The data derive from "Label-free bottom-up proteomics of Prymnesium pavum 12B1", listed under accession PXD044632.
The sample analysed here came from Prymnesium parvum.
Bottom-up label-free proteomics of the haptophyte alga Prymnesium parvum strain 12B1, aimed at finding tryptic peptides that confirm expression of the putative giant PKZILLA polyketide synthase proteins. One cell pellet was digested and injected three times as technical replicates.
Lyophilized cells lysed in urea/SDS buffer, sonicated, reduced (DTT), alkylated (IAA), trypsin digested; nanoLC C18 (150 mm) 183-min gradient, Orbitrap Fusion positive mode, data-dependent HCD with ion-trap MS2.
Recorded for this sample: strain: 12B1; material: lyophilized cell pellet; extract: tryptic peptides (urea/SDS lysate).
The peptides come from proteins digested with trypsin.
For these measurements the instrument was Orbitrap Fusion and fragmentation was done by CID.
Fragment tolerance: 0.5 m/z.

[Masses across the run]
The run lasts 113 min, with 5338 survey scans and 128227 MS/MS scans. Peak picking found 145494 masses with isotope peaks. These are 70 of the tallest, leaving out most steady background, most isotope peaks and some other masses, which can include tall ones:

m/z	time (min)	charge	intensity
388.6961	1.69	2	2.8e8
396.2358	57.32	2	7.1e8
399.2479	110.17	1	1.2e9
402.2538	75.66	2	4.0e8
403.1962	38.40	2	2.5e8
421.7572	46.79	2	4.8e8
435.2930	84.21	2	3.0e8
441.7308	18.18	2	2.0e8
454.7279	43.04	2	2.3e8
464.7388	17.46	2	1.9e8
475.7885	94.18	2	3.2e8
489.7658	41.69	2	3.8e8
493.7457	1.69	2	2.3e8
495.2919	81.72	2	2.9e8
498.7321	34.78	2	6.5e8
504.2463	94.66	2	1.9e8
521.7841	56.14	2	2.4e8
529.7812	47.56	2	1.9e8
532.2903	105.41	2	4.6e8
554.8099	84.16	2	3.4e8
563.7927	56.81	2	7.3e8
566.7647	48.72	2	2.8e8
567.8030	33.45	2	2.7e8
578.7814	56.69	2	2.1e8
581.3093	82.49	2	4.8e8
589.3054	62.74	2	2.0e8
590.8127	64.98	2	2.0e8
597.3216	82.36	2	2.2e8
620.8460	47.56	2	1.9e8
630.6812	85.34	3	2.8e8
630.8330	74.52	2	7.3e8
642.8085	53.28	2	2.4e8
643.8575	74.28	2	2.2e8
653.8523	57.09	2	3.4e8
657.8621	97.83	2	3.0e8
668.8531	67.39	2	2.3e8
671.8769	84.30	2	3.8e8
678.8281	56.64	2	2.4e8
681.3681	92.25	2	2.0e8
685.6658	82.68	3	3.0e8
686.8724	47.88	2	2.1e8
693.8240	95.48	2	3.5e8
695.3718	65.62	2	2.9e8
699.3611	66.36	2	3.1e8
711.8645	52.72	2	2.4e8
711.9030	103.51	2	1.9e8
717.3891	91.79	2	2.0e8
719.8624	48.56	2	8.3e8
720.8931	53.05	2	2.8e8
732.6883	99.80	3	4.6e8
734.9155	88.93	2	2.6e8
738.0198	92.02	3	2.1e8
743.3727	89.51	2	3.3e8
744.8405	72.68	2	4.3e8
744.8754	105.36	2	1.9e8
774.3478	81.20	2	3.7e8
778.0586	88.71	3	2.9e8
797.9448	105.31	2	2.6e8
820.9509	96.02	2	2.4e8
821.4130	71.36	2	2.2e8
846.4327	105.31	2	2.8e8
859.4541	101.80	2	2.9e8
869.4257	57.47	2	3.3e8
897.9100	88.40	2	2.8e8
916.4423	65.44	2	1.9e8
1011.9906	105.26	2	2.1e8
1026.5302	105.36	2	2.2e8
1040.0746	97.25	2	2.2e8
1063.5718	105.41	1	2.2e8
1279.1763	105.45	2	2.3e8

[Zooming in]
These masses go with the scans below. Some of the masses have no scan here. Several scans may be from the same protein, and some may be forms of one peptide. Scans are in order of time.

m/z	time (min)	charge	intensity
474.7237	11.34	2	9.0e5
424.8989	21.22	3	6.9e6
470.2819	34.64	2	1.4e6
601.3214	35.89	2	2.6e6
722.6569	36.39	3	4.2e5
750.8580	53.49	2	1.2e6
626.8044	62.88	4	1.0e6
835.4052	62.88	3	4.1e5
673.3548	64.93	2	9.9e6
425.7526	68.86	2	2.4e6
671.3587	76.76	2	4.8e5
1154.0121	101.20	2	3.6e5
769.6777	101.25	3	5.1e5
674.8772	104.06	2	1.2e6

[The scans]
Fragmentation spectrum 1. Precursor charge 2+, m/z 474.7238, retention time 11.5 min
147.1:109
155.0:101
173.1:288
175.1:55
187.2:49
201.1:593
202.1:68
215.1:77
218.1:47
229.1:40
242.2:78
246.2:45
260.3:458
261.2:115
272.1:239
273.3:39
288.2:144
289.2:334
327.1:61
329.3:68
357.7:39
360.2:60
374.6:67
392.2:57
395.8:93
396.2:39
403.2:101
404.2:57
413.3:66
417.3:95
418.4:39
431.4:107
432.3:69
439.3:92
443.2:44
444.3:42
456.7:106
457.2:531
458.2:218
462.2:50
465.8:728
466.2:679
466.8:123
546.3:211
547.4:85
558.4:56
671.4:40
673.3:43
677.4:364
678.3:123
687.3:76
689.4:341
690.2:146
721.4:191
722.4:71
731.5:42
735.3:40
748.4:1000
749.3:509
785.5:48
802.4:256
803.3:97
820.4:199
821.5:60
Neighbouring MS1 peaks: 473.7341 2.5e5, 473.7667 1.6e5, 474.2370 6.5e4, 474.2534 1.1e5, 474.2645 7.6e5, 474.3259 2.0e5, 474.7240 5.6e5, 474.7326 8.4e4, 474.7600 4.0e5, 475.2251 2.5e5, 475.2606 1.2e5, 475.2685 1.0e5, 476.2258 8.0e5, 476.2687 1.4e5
Peak annotations:
m/z 147.1: y1
m/z 218.1: y2
m/z 289.2: y3
m/z 417.3: y4
m/z 546.3: y5
m/z 677.4: y6
m/z 748.4: y7
m/z 439.3: y8++
m/z 201.1: b2
m/z 272.1: b3
m/z 403.2: b4
m/z 802.4: b8
m/z 173.1: a2
m/z 465.8: prec-H2O++
m/z 547.4: y5 isotope
m/z 678.3: y6 isotope
m/z 749.3: y7 isotope
m/z 803.3: b8 isotope
Putative peptide: AEAMEQAAK, 0.99
Source protein: Malonyl-CoA:ACP transacylase (MAT) domain-containing protein (AB1Y20_004610, A0AB34IYK4)

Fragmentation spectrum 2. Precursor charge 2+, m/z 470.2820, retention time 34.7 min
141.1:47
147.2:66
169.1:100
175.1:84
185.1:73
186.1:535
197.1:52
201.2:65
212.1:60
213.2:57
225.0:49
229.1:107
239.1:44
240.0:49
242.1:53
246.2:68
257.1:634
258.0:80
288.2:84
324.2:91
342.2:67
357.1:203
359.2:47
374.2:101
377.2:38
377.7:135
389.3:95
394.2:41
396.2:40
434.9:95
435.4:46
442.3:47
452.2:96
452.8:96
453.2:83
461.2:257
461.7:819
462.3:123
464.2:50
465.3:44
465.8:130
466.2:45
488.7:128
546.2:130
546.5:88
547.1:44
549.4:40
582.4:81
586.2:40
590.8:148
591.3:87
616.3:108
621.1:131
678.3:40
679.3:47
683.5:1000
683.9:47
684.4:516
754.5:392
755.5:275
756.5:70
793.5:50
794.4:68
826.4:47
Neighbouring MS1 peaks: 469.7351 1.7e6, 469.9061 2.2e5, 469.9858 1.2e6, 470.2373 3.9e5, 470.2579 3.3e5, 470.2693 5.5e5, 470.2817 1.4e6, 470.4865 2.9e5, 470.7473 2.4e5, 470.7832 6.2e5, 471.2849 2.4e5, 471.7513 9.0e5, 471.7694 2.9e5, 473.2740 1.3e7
Peak annotations:
m/z 147.2: y1
m/z 246.2: y2
m/z 374.2: y3
m/z 683.5: y6
m/z 754.5: y7
m/z 377.7: y7++
m/z 434.9: y8++
m/z 186.1: b2
m/z 257.1: b3
m/z 793.5: b8
m/z 357.1: y3-NH3
m/z 169.1: b2-NH3
m/z 239.1: b3-H2O
m/z 240.0: b3-NH3
m/z 549.4: b6-NH3
m/z 229.1: a3 or y2-NH3
m/z 461.7: prec-H2O++
Putative peptide: ANAPIVQVK, 0.99
Source protein: Uncharacterized protein (AB1Y20_022011, A0AB34JH56)

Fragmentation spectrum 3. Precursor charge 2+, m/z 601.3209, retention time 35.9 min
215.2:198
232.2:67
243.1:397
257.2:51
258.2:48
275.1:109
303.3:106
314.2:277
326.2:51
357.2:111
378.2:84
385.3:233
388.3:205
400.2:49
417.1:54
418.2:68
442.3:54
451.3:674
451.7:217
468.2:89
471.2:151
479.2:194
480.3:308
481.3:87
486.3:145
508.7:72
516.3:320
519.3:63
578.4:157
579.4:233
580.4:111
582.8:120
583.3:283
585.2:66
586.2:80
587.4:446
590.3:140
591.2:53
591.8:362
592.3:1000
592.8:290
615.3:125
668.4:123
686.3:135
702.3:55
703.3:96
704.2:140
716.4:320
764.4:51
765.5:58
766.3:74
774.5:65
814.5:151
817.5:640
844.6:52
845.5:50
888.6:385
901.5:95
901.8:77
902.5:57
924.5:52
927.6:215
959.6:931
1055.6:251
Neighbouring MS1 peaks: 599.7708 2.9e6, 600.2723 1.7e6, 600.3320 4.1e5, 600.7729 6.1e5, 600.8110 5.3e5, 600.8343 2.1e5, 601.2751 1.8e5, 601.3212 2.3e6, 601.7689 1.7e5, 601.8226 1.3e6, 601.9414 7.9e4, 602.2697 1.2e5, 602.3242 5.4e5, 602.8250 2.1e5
Peak annotations:
m/z 275.1: y2
m/z 388.3: y3
m/z 516.3: y4
m/z 587.4: y5
m/z 716.4: y6
m/z 817.5: y7
m/z 888.6: y8
m/z 959.6: y9
m/z 480.3: y9++
m/z 243.1: b2
m/z 314.2: b3
m/z 385.3: b4
m/z 486.3: b5
m/z 615.3: b6
m/z 686.3: b7
m/z 814.5: b8
m/z 927.6: b9
m/z 1055.6: b10
m/z 257.2: y2-H2O
m/z 400.2: y7-H2O++
m/z 468.2: b5-H2O
m/z 668.4: b7-H2O
m/z 215.2: a2
m/z 357.2: a4
m/z 592.3: prec-H2O++
Putative peptide: LEAATEAQIQK, 0.99
Source protein: Glutaredoxin domain-containing protein (AB1Y20_021845, A0AB34JLS2)

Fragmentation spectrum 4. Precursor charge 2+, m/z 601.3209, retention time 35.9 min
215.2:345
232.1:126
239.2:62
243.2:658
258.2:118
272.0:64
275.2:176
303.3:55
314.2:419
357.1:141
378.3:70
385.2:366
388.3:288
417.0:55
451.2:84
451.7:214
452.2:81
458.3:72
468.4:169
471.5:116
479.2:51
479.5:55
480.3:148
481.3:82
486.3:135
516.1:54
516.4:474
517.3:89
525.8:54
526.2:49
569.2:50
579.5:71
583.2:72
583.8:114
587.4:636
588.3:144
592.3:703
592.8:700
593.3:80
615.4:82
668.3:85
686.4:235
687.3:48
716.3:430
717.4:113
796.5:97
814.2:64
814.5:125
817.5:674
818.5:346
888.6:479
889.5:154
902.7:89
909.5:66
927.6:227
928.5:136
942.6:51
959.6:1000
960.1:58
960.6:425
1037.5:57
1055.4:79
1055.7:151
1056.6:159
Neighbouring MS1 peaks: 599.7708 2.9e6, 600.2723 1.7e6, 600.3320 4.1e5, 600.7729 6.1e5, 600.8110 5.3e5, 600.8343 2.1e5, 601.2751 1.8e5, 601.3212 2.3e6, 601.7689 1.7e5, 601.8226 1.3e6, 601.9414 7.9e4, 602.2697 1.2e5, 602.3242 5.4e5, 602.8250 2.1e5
Same precursor as scan 3 and at about the same time. Shared peaks include scan 3's y3, y4, y5, y6, y7, y8, y9 and y9++.
Peak annotations:
m/z 275.2: y2
m/z 388.3: y3
m/z 516.4: y4
m/z 587.4: y5
m/z 716.3: y6
m/z 817.5: y7
m/z 888.6: y8
m/z 959.6: y9
m/z 480.3: y9++
m/z 243.2: b2
m/z 314.2: b3
m/z 385.2: b4
m/z 486.3: b5
m/z 615.4: b6
m/z 686.4: b7
m/z 814.5: b8
m/z 927.6: b9
m/z 1055.7: b10
m/z 258.2: y2-NH3
m/z 942.6: y9-NH3
m/z 471.5: y9-H2O++
m/z 796.5: b8-H2O
m/z 909.5: b9-H2O
m/z 1037.5: b10-H2O
m/z 215.2: a2
m/z 458.3: a5
m/z 592.3: prec-H2O++
m/z 517.3: y4 isotope
m/z 588.3: y5 isotope
m/z 687.3: b7 isotope
m/z 717.4: y6 isotope
m/z 818.5: y7 isotope
m/z 889.5: y8 isotope
m/z 928.5: b9 isotope
Putative peptide: LEAATEAQIQK, 0.99
Source protein: Glutaredoxin domain-containing protein (AB1Y20_021845, A0AB34JLS2)

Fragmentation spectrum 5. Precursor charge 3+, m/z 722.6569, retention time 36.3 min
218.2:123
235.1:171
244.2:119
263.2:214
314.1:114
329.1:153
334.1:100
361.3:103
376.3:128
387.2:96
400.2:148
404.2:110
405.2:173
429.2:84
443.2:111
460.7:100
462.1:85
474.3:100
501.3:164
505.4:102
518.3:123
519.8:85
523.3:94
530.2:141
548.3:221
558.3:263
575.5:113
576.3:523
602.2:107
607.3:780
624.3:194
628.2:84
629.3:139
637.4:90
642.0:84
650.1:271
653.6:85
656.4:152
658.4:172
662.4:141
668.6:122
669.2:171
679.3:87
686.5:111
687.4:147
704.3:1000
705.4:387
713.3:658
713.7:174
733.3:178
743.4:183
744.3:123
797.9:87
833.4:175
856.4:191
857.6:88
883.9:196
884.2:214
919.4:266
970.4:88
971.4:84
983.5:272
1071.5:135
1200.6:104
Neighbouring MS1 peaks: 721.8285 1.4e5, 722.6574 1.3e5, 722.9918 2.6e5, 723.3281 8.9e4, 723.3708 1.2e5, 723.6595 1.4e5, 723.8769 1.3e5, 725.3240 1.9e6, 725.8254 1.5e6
Peak annotations:
m/z 361.3: y3
m/z 733.3: y13++
m/z 797.9: y14++
m/z 833.4: y15++
m/z 884.2: y16++
m/z 919.4: y17++
m/z 983.5: y18++
m/z 329.1: b3
m/z 400.2: b4
m/z 501.3: b5
m/z 523.3: b10++
m/z 687.4: y6-H2O
m/z 607.3: y17-H2O+++
Putative peptide: AEQATAEETNAEESTKDDVK, 0.99
Source protein: Uncharacterized protein (AB1Y20_022011, A0AB34JH56)

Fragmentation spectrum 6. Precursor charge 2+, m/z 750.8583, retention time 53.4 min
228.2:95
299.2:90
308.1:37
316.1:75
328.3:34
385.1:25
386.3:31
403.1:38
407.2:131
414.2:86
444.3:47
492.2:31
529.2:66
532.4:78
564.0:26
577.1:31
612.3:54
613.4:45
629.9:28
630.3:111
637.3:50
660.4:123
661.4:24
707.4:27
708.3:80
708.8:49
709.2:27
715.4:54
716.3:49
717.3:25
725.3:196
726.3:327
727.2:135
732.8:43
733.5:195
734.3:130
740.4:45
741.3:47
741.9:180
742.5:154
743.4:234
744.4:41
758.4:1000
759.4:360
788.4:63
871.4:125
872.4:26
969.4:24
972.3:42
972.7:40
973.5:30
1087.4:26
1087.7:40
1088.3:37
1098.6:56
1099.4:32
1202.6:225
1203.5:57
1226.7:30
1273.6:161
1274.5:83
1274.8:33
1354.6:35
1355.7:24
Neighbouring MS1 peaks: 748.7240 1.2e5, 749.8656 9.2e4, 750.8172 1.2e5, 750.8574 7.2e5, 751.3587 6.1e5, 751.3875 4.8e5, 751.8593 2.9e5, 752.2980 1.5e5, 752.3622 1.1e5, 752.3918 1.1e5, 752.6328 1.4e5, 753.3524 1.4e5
Peak annotations:
m/z 403.1: y3
m/z 532.4: y4
m/z 661.4: y5
m/z 758.4: y6
m/z 871.4: y7
m/z 972.7: y8
m/z 1087.7: y9
m/z 1202.6: y10
m/z 1273.6: y11
m/z 637.3: y11++
m/z 228.2: b2
m/z 299.2: b3
m/z 414.2: b4
m/z 529.2: b5
m/z 630.3: b6
m/z 743.4: b7
m/z 969.4: b9
m/z 1098.6: b10
m/z 1226.7: b11
m/z 1354.6: b12
m/z 740.4: y6-H2O
m/z 741.3: y6-NH3
m/z 612.3: b6-H2O
m/z 725.3: b7-H2O
m/z 726.3: b7-NH3
m/z 715.4: a7
m/z 741.9: prec-H2O++
m/z 727.2: b7-NH3 isotope
m/z 744.4: b7 isotope
m/z 759.4: y6 isotope
m/z 872.4: y7 isotope
m/z 973.5: y8 isotope
m/z 1203.5: y10 isotope
m/z 1274.5: y11 isotope
m/z 1355.7: b12 isotope
Putative peptide: NLADDTLPEEQQK, 0.99
Source protein: Malonyl-CoA:ACP transacylase (MAT) domain-containing protein (AB1Y20_004610, A0AB34IYK4)

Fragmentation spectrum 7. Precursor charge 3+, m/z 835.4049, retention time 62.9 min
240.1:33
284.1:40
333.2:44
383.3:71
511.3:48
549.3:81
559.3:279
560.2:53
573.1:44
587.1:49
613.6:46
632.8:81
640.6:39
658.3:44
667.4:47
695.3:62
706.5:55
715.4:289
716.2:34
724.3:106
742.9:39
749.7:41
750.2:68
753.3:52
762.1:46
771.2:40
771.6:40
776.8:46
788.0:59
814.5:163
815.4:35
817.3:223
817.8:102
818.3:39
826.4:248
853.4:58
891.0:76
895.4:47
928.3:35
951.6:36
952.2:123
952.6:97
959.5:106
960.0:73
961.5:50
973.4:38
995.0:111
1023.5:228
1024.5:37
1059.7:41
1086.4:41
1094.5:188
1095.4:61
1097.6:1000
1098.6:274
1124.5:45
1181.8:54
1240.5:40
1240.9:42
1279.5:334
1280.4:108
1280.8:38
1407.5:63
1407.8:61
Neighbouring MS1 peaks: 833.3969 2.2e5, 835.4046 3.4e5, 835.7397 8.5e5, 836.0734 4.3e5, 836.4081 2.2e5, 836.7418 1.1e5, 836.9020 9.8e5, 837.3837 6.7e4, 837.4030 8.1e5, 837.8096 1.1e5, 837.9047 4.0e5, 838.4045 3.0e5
Peak annotations:
m/z 333.2: y3
m/z 559.3: y5
m/z 658.3: y6
m/z 715.4: y7
m/z 814.5: y8
m/z 1097.6: y10
m/z 549.3: y10++
m/z 776.8: y15++
m/z 826.4: y16++
m/z 891.0: y17++
m/z 959.5: y18++
m/z 995.0: y19++
m/z 1059.7: y20++
m/z 587.1: b6
m/z 724.3: b7
m/z 853.4: b8
m/z 1023.5: b10
m/z 1094.5: b11
m/z 1279.5: b13
m/z 1407.8: b14
m/z 895.4: b17++
m/z 973.4: b19++
m/z 817.3: y16-H2O++
m/z 240.1: b3-H2O
m/z 695.3: b14-H2O++
m/z 560.2: y5 isotope
m/z 716.2: y7 isotope
m/z 815.4: y8 isotope
m/z 1024.5: b10 isotope
m/z 1095.4: b11 isotope
m/z 1098.6: y10 isotope
m/z 1280.4: b13 isotope
Putative peptide: AADEEAHEVAAGQKPWVGVPESAR, 0.99
Source protein: Malonyl-CoA:ACP transacylase (MAT) domain-containing protein (AB1Y20_004610, A0AB34IYK4)

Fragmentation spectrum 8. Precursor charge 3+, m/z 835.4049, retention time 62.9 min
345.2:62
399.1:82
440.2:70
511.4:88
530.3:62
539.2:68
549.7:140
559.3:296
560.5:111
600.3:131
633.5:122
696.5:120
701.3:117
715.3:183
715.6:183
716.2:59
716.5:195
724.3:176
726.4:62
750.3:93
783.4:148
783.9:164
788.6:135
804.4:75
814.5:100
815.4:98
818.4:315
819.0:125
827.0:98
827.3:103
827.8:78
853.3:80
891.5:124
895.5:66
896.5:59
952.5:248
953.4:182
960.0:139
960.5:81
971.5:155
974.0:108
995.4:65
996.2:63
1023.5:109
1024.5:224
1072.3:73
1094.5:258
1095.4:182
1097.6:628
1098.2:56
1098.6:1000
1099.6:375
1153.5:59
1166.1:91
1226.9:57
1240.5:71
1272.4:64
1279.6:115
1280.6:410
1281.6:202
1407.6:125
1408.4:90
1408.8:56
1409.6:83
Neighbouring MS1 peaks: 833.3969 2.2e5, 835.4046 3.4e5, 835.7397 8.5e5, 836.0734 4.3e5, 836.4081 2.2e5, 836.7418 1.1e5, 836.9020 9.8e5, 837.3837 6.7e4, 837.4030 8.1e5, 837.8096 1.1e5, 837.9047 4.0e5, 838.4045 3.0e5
Same precursor as scan 7 and at about the same time. Shared peaks include that scan's b13, b14, b17++, y5, y7, y8, y10 and y18++.
Peak annotations:
m/z 559.3: y5
m/z 715.3: y7
m/z 814.5: y8
m/z 1097.6: y10
m/z 960.0: y18++
m/z 724.3: b7
m/z 853.3: b8
m/z 952.5: b9
m/z 1023.5: b10
m/z 1094.5: b11
m/z 1279.6: b13
m/z 1407.6: b14
m/z 895.5: b17++
m/z 974.0: b19++
m/z 560.5: y5 isotope
m/z 953.4: b9 isotope
m/z 1095.4: b11 isotope
Putative peptide: AADEEAHEVAAGQKPWVGVPESAR, 0.99
Source protein: Malonyl-CoA:ACP transacylase (MAT) domain-containing protein (AB1Y20_004610, A0AB34IYK4)

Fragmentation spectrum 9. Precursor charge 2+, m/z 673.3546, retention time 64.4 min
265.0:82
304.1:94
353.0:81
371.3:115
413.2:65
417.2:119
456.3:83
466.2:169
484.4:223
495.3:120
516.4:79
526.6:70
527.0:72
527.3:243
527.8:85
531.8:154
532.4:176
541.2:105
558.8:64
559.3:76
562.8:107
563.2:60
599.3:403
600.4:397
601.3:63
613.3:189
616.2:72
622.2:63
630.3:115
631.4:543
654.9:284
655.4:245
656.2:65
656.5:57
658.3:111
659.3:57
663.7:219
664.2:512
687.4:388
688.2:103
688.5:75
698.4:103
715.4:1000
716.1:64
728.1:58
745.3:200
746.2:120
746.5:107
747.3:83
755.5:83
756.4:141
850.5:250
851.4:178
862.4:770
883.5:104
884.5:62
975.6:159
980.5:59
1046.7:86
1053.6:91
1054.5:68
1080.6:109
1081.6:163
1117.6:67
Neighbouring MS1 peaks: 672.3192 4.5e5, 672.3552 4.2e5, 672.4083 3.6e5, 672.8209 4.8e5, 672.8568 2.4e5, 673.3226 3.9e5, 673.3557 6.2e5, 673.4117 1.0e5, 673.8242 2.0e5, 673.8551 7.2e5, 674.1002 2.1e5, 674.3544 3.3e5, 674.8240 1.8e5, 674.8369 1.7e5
Peak annotations:
m/z 715.4: y7
m/z 862.4: y8
m/z 975.6: y9
m/z 1046.7: y10
m/z 1117.6: y11
m/z 559.3: y11++
m/z 371.3: b4
m/z 484.4: b5
m/z 631.4: b6
m/z 698.4: y7-NH3
m/z 466.2: b5-H2O
m/z 613.3: b6-H2O
m/z 1053.6: b11-H2O
m/z 456.3: a5
m/z 664.2: prec-H2O++
Putative peptide: EVAALFPGQGTQK, 0.99
Source protein: Malonyl-CoA:ACP transacylase (MAT) domain-containing protein (AB1Y20_004610, A0AB34IYK4)

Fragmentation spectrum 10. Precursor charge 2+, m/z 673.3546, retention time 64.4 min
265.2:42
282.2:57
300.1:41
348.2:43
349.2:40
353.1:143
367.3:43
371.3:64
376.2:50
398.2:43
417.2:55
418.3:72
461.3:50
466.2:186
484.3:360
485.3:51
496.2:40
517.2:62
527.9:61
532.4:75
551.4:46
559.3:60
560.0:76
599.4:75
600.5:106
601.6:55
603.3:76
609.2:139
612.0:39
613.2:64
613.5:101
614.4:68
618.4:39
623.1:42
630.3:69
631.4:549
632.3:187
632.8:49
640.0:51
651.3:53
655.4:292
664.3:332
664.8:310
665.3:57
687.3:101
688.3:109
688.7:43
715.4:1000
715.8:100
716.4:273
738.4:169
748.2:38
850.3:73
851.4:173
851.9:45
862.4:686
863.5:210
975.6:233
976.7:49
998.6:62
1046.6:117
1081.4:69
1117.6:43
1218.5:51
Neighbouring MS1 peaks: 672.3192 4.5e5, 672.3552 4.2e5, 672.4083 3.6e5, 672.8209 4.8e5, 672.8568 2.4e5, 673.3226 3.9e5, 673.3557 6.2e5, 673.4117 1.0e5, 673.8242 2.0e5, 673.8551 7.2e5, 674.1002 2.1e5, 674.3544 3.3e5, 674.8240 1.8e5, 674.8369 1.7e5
The same precursor as scan 9 and at about the same time. Shared peaks include that scan's b5, b6, y7, y8, y9, y10, y11 and y11++.
Peak annotations:
m/z 376.2: y3
m/z 618.4: y6
m/z 715.4: y7
m/z 862.4: y8
m/z 975.6: y9
m/z 1046.6: y10
m/z 1117.6: y11
m/z 559.3: y11++
m/z 609.2: y12++
m/z 300.1: b3
m/z 371.3: b4
m/z 484.3: b5
m/z 631.4: b6
m/z 282.2: b3-H2O
m/z 353.1: b4-H2O
m/z 466.2: b5-H2O
m/z 613.5: b6-H2O
m/z 603.3: a6
m/z 664.3: prec-H2O++
m/z 485.3: b5 isotope
m/z 632.3: b6 isotope
m/z 863.5: y8 isotope
m/z 976.7: y9 isotope
Putative peptide: EVAALFPGQGTQK, 0.99
Source protein: Malonyl-CoA:ACP transacylase (MAT) domain-containing protein (AB1Y20_004610, A0AB34IYK4)

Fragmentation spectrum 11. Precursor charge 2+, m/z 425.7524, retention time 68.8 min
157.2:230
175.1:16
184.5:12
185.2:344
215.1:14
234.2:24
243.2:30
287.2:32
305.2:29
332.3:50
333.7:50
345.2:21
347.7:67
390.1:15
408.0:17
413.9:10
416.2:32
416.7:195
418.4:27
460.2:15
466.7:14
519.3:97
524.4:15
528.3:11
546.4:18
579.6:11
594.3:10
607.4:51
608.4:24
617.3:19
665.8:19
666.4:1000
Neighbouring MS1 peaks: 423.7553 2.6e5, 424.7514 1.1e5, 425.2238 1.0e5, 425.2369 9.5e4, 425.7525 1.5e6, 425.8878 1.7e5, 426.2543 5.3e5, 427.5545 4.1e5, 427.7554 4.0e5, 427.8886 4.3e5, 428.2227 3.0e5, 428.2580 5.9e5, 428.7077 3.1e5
Peak annotations:
m/z 234.2: y2
m/z 305.2: y3
m/z 418.4: y4
m/z 519.3: y5
m/z 666.4: y6
m/z 333.7: y6++
m/z 185.2: b2
m/z 332.3: b3
m/z 546.4: b5
m/z 287.2: y3-H2O
m/z 416.2: b4-NH3
m/z 157.2: a2
m/z 416.7: prec-H2O++
Putative peptide: ALFTLASK, 0.99
Source protein: Malonyl-CoA:ACP transacylase (MAT) domain-containing protein (AB1Y20_004610, A0AB34IYK4)

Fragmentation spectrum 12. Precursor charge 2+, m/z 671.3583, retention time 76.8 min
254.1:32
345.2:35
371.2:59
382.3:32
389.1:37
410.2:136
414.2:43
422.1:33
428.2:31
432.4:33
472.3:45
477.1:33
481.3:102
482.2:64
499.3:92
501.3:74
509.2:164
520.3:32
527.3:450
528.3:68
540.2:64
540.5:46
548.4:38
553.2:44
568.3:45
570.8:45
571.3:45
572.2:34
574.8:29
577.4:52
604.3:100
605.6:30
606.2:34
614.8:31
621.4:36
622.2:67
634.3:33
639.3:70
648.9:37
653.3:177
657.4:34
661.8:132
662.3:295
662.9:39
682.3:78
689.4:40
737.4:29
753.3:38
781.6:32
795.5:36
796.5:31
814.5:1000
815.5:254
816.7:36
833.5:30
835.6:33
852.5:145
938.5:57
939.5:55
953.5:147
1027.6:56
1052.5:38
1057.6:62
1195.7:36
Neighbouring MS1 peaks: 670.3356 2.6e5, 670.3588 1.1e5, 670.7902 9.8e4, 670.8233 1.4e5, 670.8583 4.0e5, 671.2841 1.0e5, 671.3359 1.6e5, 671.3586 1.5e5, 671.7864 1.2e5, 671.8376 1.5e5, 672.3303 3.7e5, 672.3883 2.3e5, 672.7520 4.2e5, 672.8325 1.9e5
Peak annotations:
m/z 345.2: y3
m/z 432.4: y4
m/z 604.3: y6
m/z 814.5: y8
m/z 1027.6: y11
m/z 371.2: b4
m/z 428.2: b5
m/z 527.3: b6
m/z 737.4: b8
m/z 414.2: y4-H2O
m/z 953.5: y10-NH3
m/z 410.2: b5-H2O
m/z 509.2: b6-H2O
m/z 499.3: a6
m/z 661.8: prec-H2O++
m/z 528.3: b6 isotope
m/z 815.5: y8 isotope
Putative peptide: EALGGVPIGDSGLR selected as M+1, 0.98
Source protein: Uncharacterized protein (AB1Y20_015431, A0AB34K1E4)

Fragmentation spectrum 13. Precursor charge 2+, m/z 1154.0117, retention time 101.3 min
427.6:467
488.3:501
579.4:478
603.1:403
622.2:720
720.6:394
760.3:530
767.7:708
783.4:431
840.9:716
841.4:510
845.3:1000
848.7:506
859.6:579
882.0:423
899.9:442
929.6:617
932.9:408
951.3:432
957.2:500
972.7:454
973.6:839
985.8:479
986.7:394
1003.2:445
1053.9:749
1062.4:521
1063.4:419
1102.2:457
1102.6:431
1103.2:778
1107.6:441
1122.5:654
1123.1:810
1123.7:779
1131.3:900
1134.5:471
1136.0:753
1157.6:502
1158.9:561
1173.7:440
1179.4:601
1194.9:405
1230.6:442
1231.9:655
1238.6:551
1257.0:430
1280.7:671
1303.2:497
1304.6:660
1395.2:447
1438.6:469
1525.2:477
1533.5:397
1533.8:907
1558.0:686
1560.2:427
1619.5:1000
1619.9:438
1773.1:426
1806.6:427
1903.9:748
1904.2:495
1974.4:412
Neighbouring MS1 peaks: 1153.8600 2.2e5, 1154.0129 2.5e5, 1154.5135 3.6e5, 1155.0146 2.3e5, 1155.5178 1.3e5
Peak annotations:
m/z 845.3: y8
m/z 973.6: y9
m/z 1102.6: y10
m/z 1173.7: y11
m/z 1304.6: y12
m/z 1619.5: y15
m/z 1134.5: b11
m/z 1533.8: b15
m/z 1903.9: b18
Putative peptide: TAEESAVEGEMAEQAQEIAEGK, 0.99
Source protein: Uncharacterized protein (AB1Y20_022011, A0AB34JH56)

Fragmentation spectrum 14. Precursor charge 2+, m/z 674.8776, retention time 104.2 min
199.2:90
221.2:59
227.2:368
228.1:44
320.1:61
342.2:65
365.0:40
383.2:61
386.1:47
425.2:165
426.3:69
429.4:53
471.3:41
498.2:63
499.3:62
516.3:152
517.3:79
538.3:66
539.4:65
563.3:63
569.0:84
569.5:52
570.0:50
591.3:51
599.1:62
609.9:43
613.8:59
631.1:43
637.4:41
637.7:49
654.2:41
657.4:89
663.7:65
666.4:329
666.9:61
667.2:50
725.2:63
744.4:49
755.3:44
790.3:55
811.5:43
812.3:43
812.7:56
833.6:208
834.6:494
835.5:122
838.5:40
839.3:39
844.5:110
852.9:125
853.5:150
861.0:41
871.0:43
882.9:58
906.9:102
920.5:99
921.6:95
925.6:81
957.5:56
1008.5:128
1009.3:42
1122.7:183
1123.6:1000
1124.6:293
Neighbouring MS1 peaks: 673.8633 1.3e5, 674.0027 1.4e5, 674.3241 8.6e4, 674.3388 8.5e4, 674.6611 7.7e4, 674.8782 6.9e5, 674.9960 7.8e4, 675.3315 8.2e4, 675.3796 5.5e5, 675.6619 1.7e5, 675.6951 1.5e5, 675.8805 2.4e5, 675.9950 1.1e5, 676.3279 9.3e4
Peak annotations:
m/z 425.2: y3
m/z 538.3: y4
m/z 637.4: y5
m/z 833.6: y7
m/z 920.5: y8
m/z 1122.7: y10
m/z 227.2: b2
m/z 342.2: b3
m/z 429.4: b4
m/z 516.3: b5
m/z 811.5: b8
m/z 498.2: b5-H2O
m/z 199.2: a2
Putative peptide: LIDSSPVVLFMK, 0.99
Source protein: Glutaredoxin domain-containing protein (AB1Y20_021845, A0AB34JLS2)

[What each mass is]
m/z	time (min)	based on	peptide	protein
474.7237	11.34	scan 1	AEAMEQAAK	Malonyl-CoA:ACP transacylase (MAT) domain-containing protein (A0AB34IYK4)
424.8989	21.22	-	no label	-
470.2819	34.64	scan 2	ANAPIVQVK	Uncharacterized protein (A0AB34JH56)
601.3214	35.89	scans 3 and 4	LEAATEAQIQK	Glutaredoxin domain-containing protein (A0AB34JLS2)
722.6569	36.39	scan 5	AEQATAEETNAEESTKDDVK	Uncharacterized protein (A0AB34JH56)
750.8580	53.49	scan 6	NLADDTLPEEQQK	Malonyl-CoA:ACP transacylase (MAT) domain-containing protein (A0AB34IYK4)
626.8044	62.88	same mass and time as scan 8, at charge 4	AADEEAHEVAAGQKPWVGVPESAR	Malonyl-CoA:ACP transacylase (MAT) domain-containing protein (A0AB34IYK4)
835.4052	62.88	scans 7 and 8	AADEEAHEVAAGQKPWVGVPESAR	Malonyl-CoA:ACP transacylase (MAT) domain-containing protein (A0AB34IYK4)
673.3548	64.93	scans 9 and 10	EVAALFPGQGTQK	Malonyl-CoA:ACP transacylase (MAT) domain-containing protein (A0AB34IYK4)
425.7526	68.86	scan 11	ALFTLASK	Malonyl-CoA:ACP transacylase (MAT) domain-containing protein (A0AB34IYK4)
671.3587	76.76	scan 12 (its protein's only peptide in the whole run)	EALGGVPIGDSGLR selected as M+1	Uncharacterized protein (A0AB34K1E4) (rests on one peptide)
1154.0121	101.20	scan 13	TAEESAVEGEMAEQAQEIAEGK	Uncharacterized protein (A0AB34JH56)
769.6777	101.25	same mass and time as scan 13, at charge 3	TAEESAVEGEMAEQAQEIAEGK	Uncharacterized protein (A0AB34JH56)
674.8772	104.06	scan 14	LIDSSPVVLFMK	Glutaredoxin domain-containing protein (A0AB34JLS2)

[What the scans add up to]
- Scans 1, 6, 7, 8, 9, 10 and 11: 5 peptides of Malonyl-CoA:ACP transacylase (MAT) domain-containing protein (AB1Y20_004610, A0AB34IYK4). These scans cover residues 55-67, 207-243, 258-265 and 348-356 of its 536 residues.
- Scans 2, 5 and 13: 3 peptides of Uncharacterized protein (AB1Y20_022011, A0AB34JH56). These scans cover residues 121-129, 315-336 and 403-422 of its 1009 residues.
- Scans 3, 4 and 14: 2 peptides of Glutaredoxin domain-containing protein (AB1Y20_021845, A0AB34JLS2). These scans cover residues 40-62 of its 147 residues.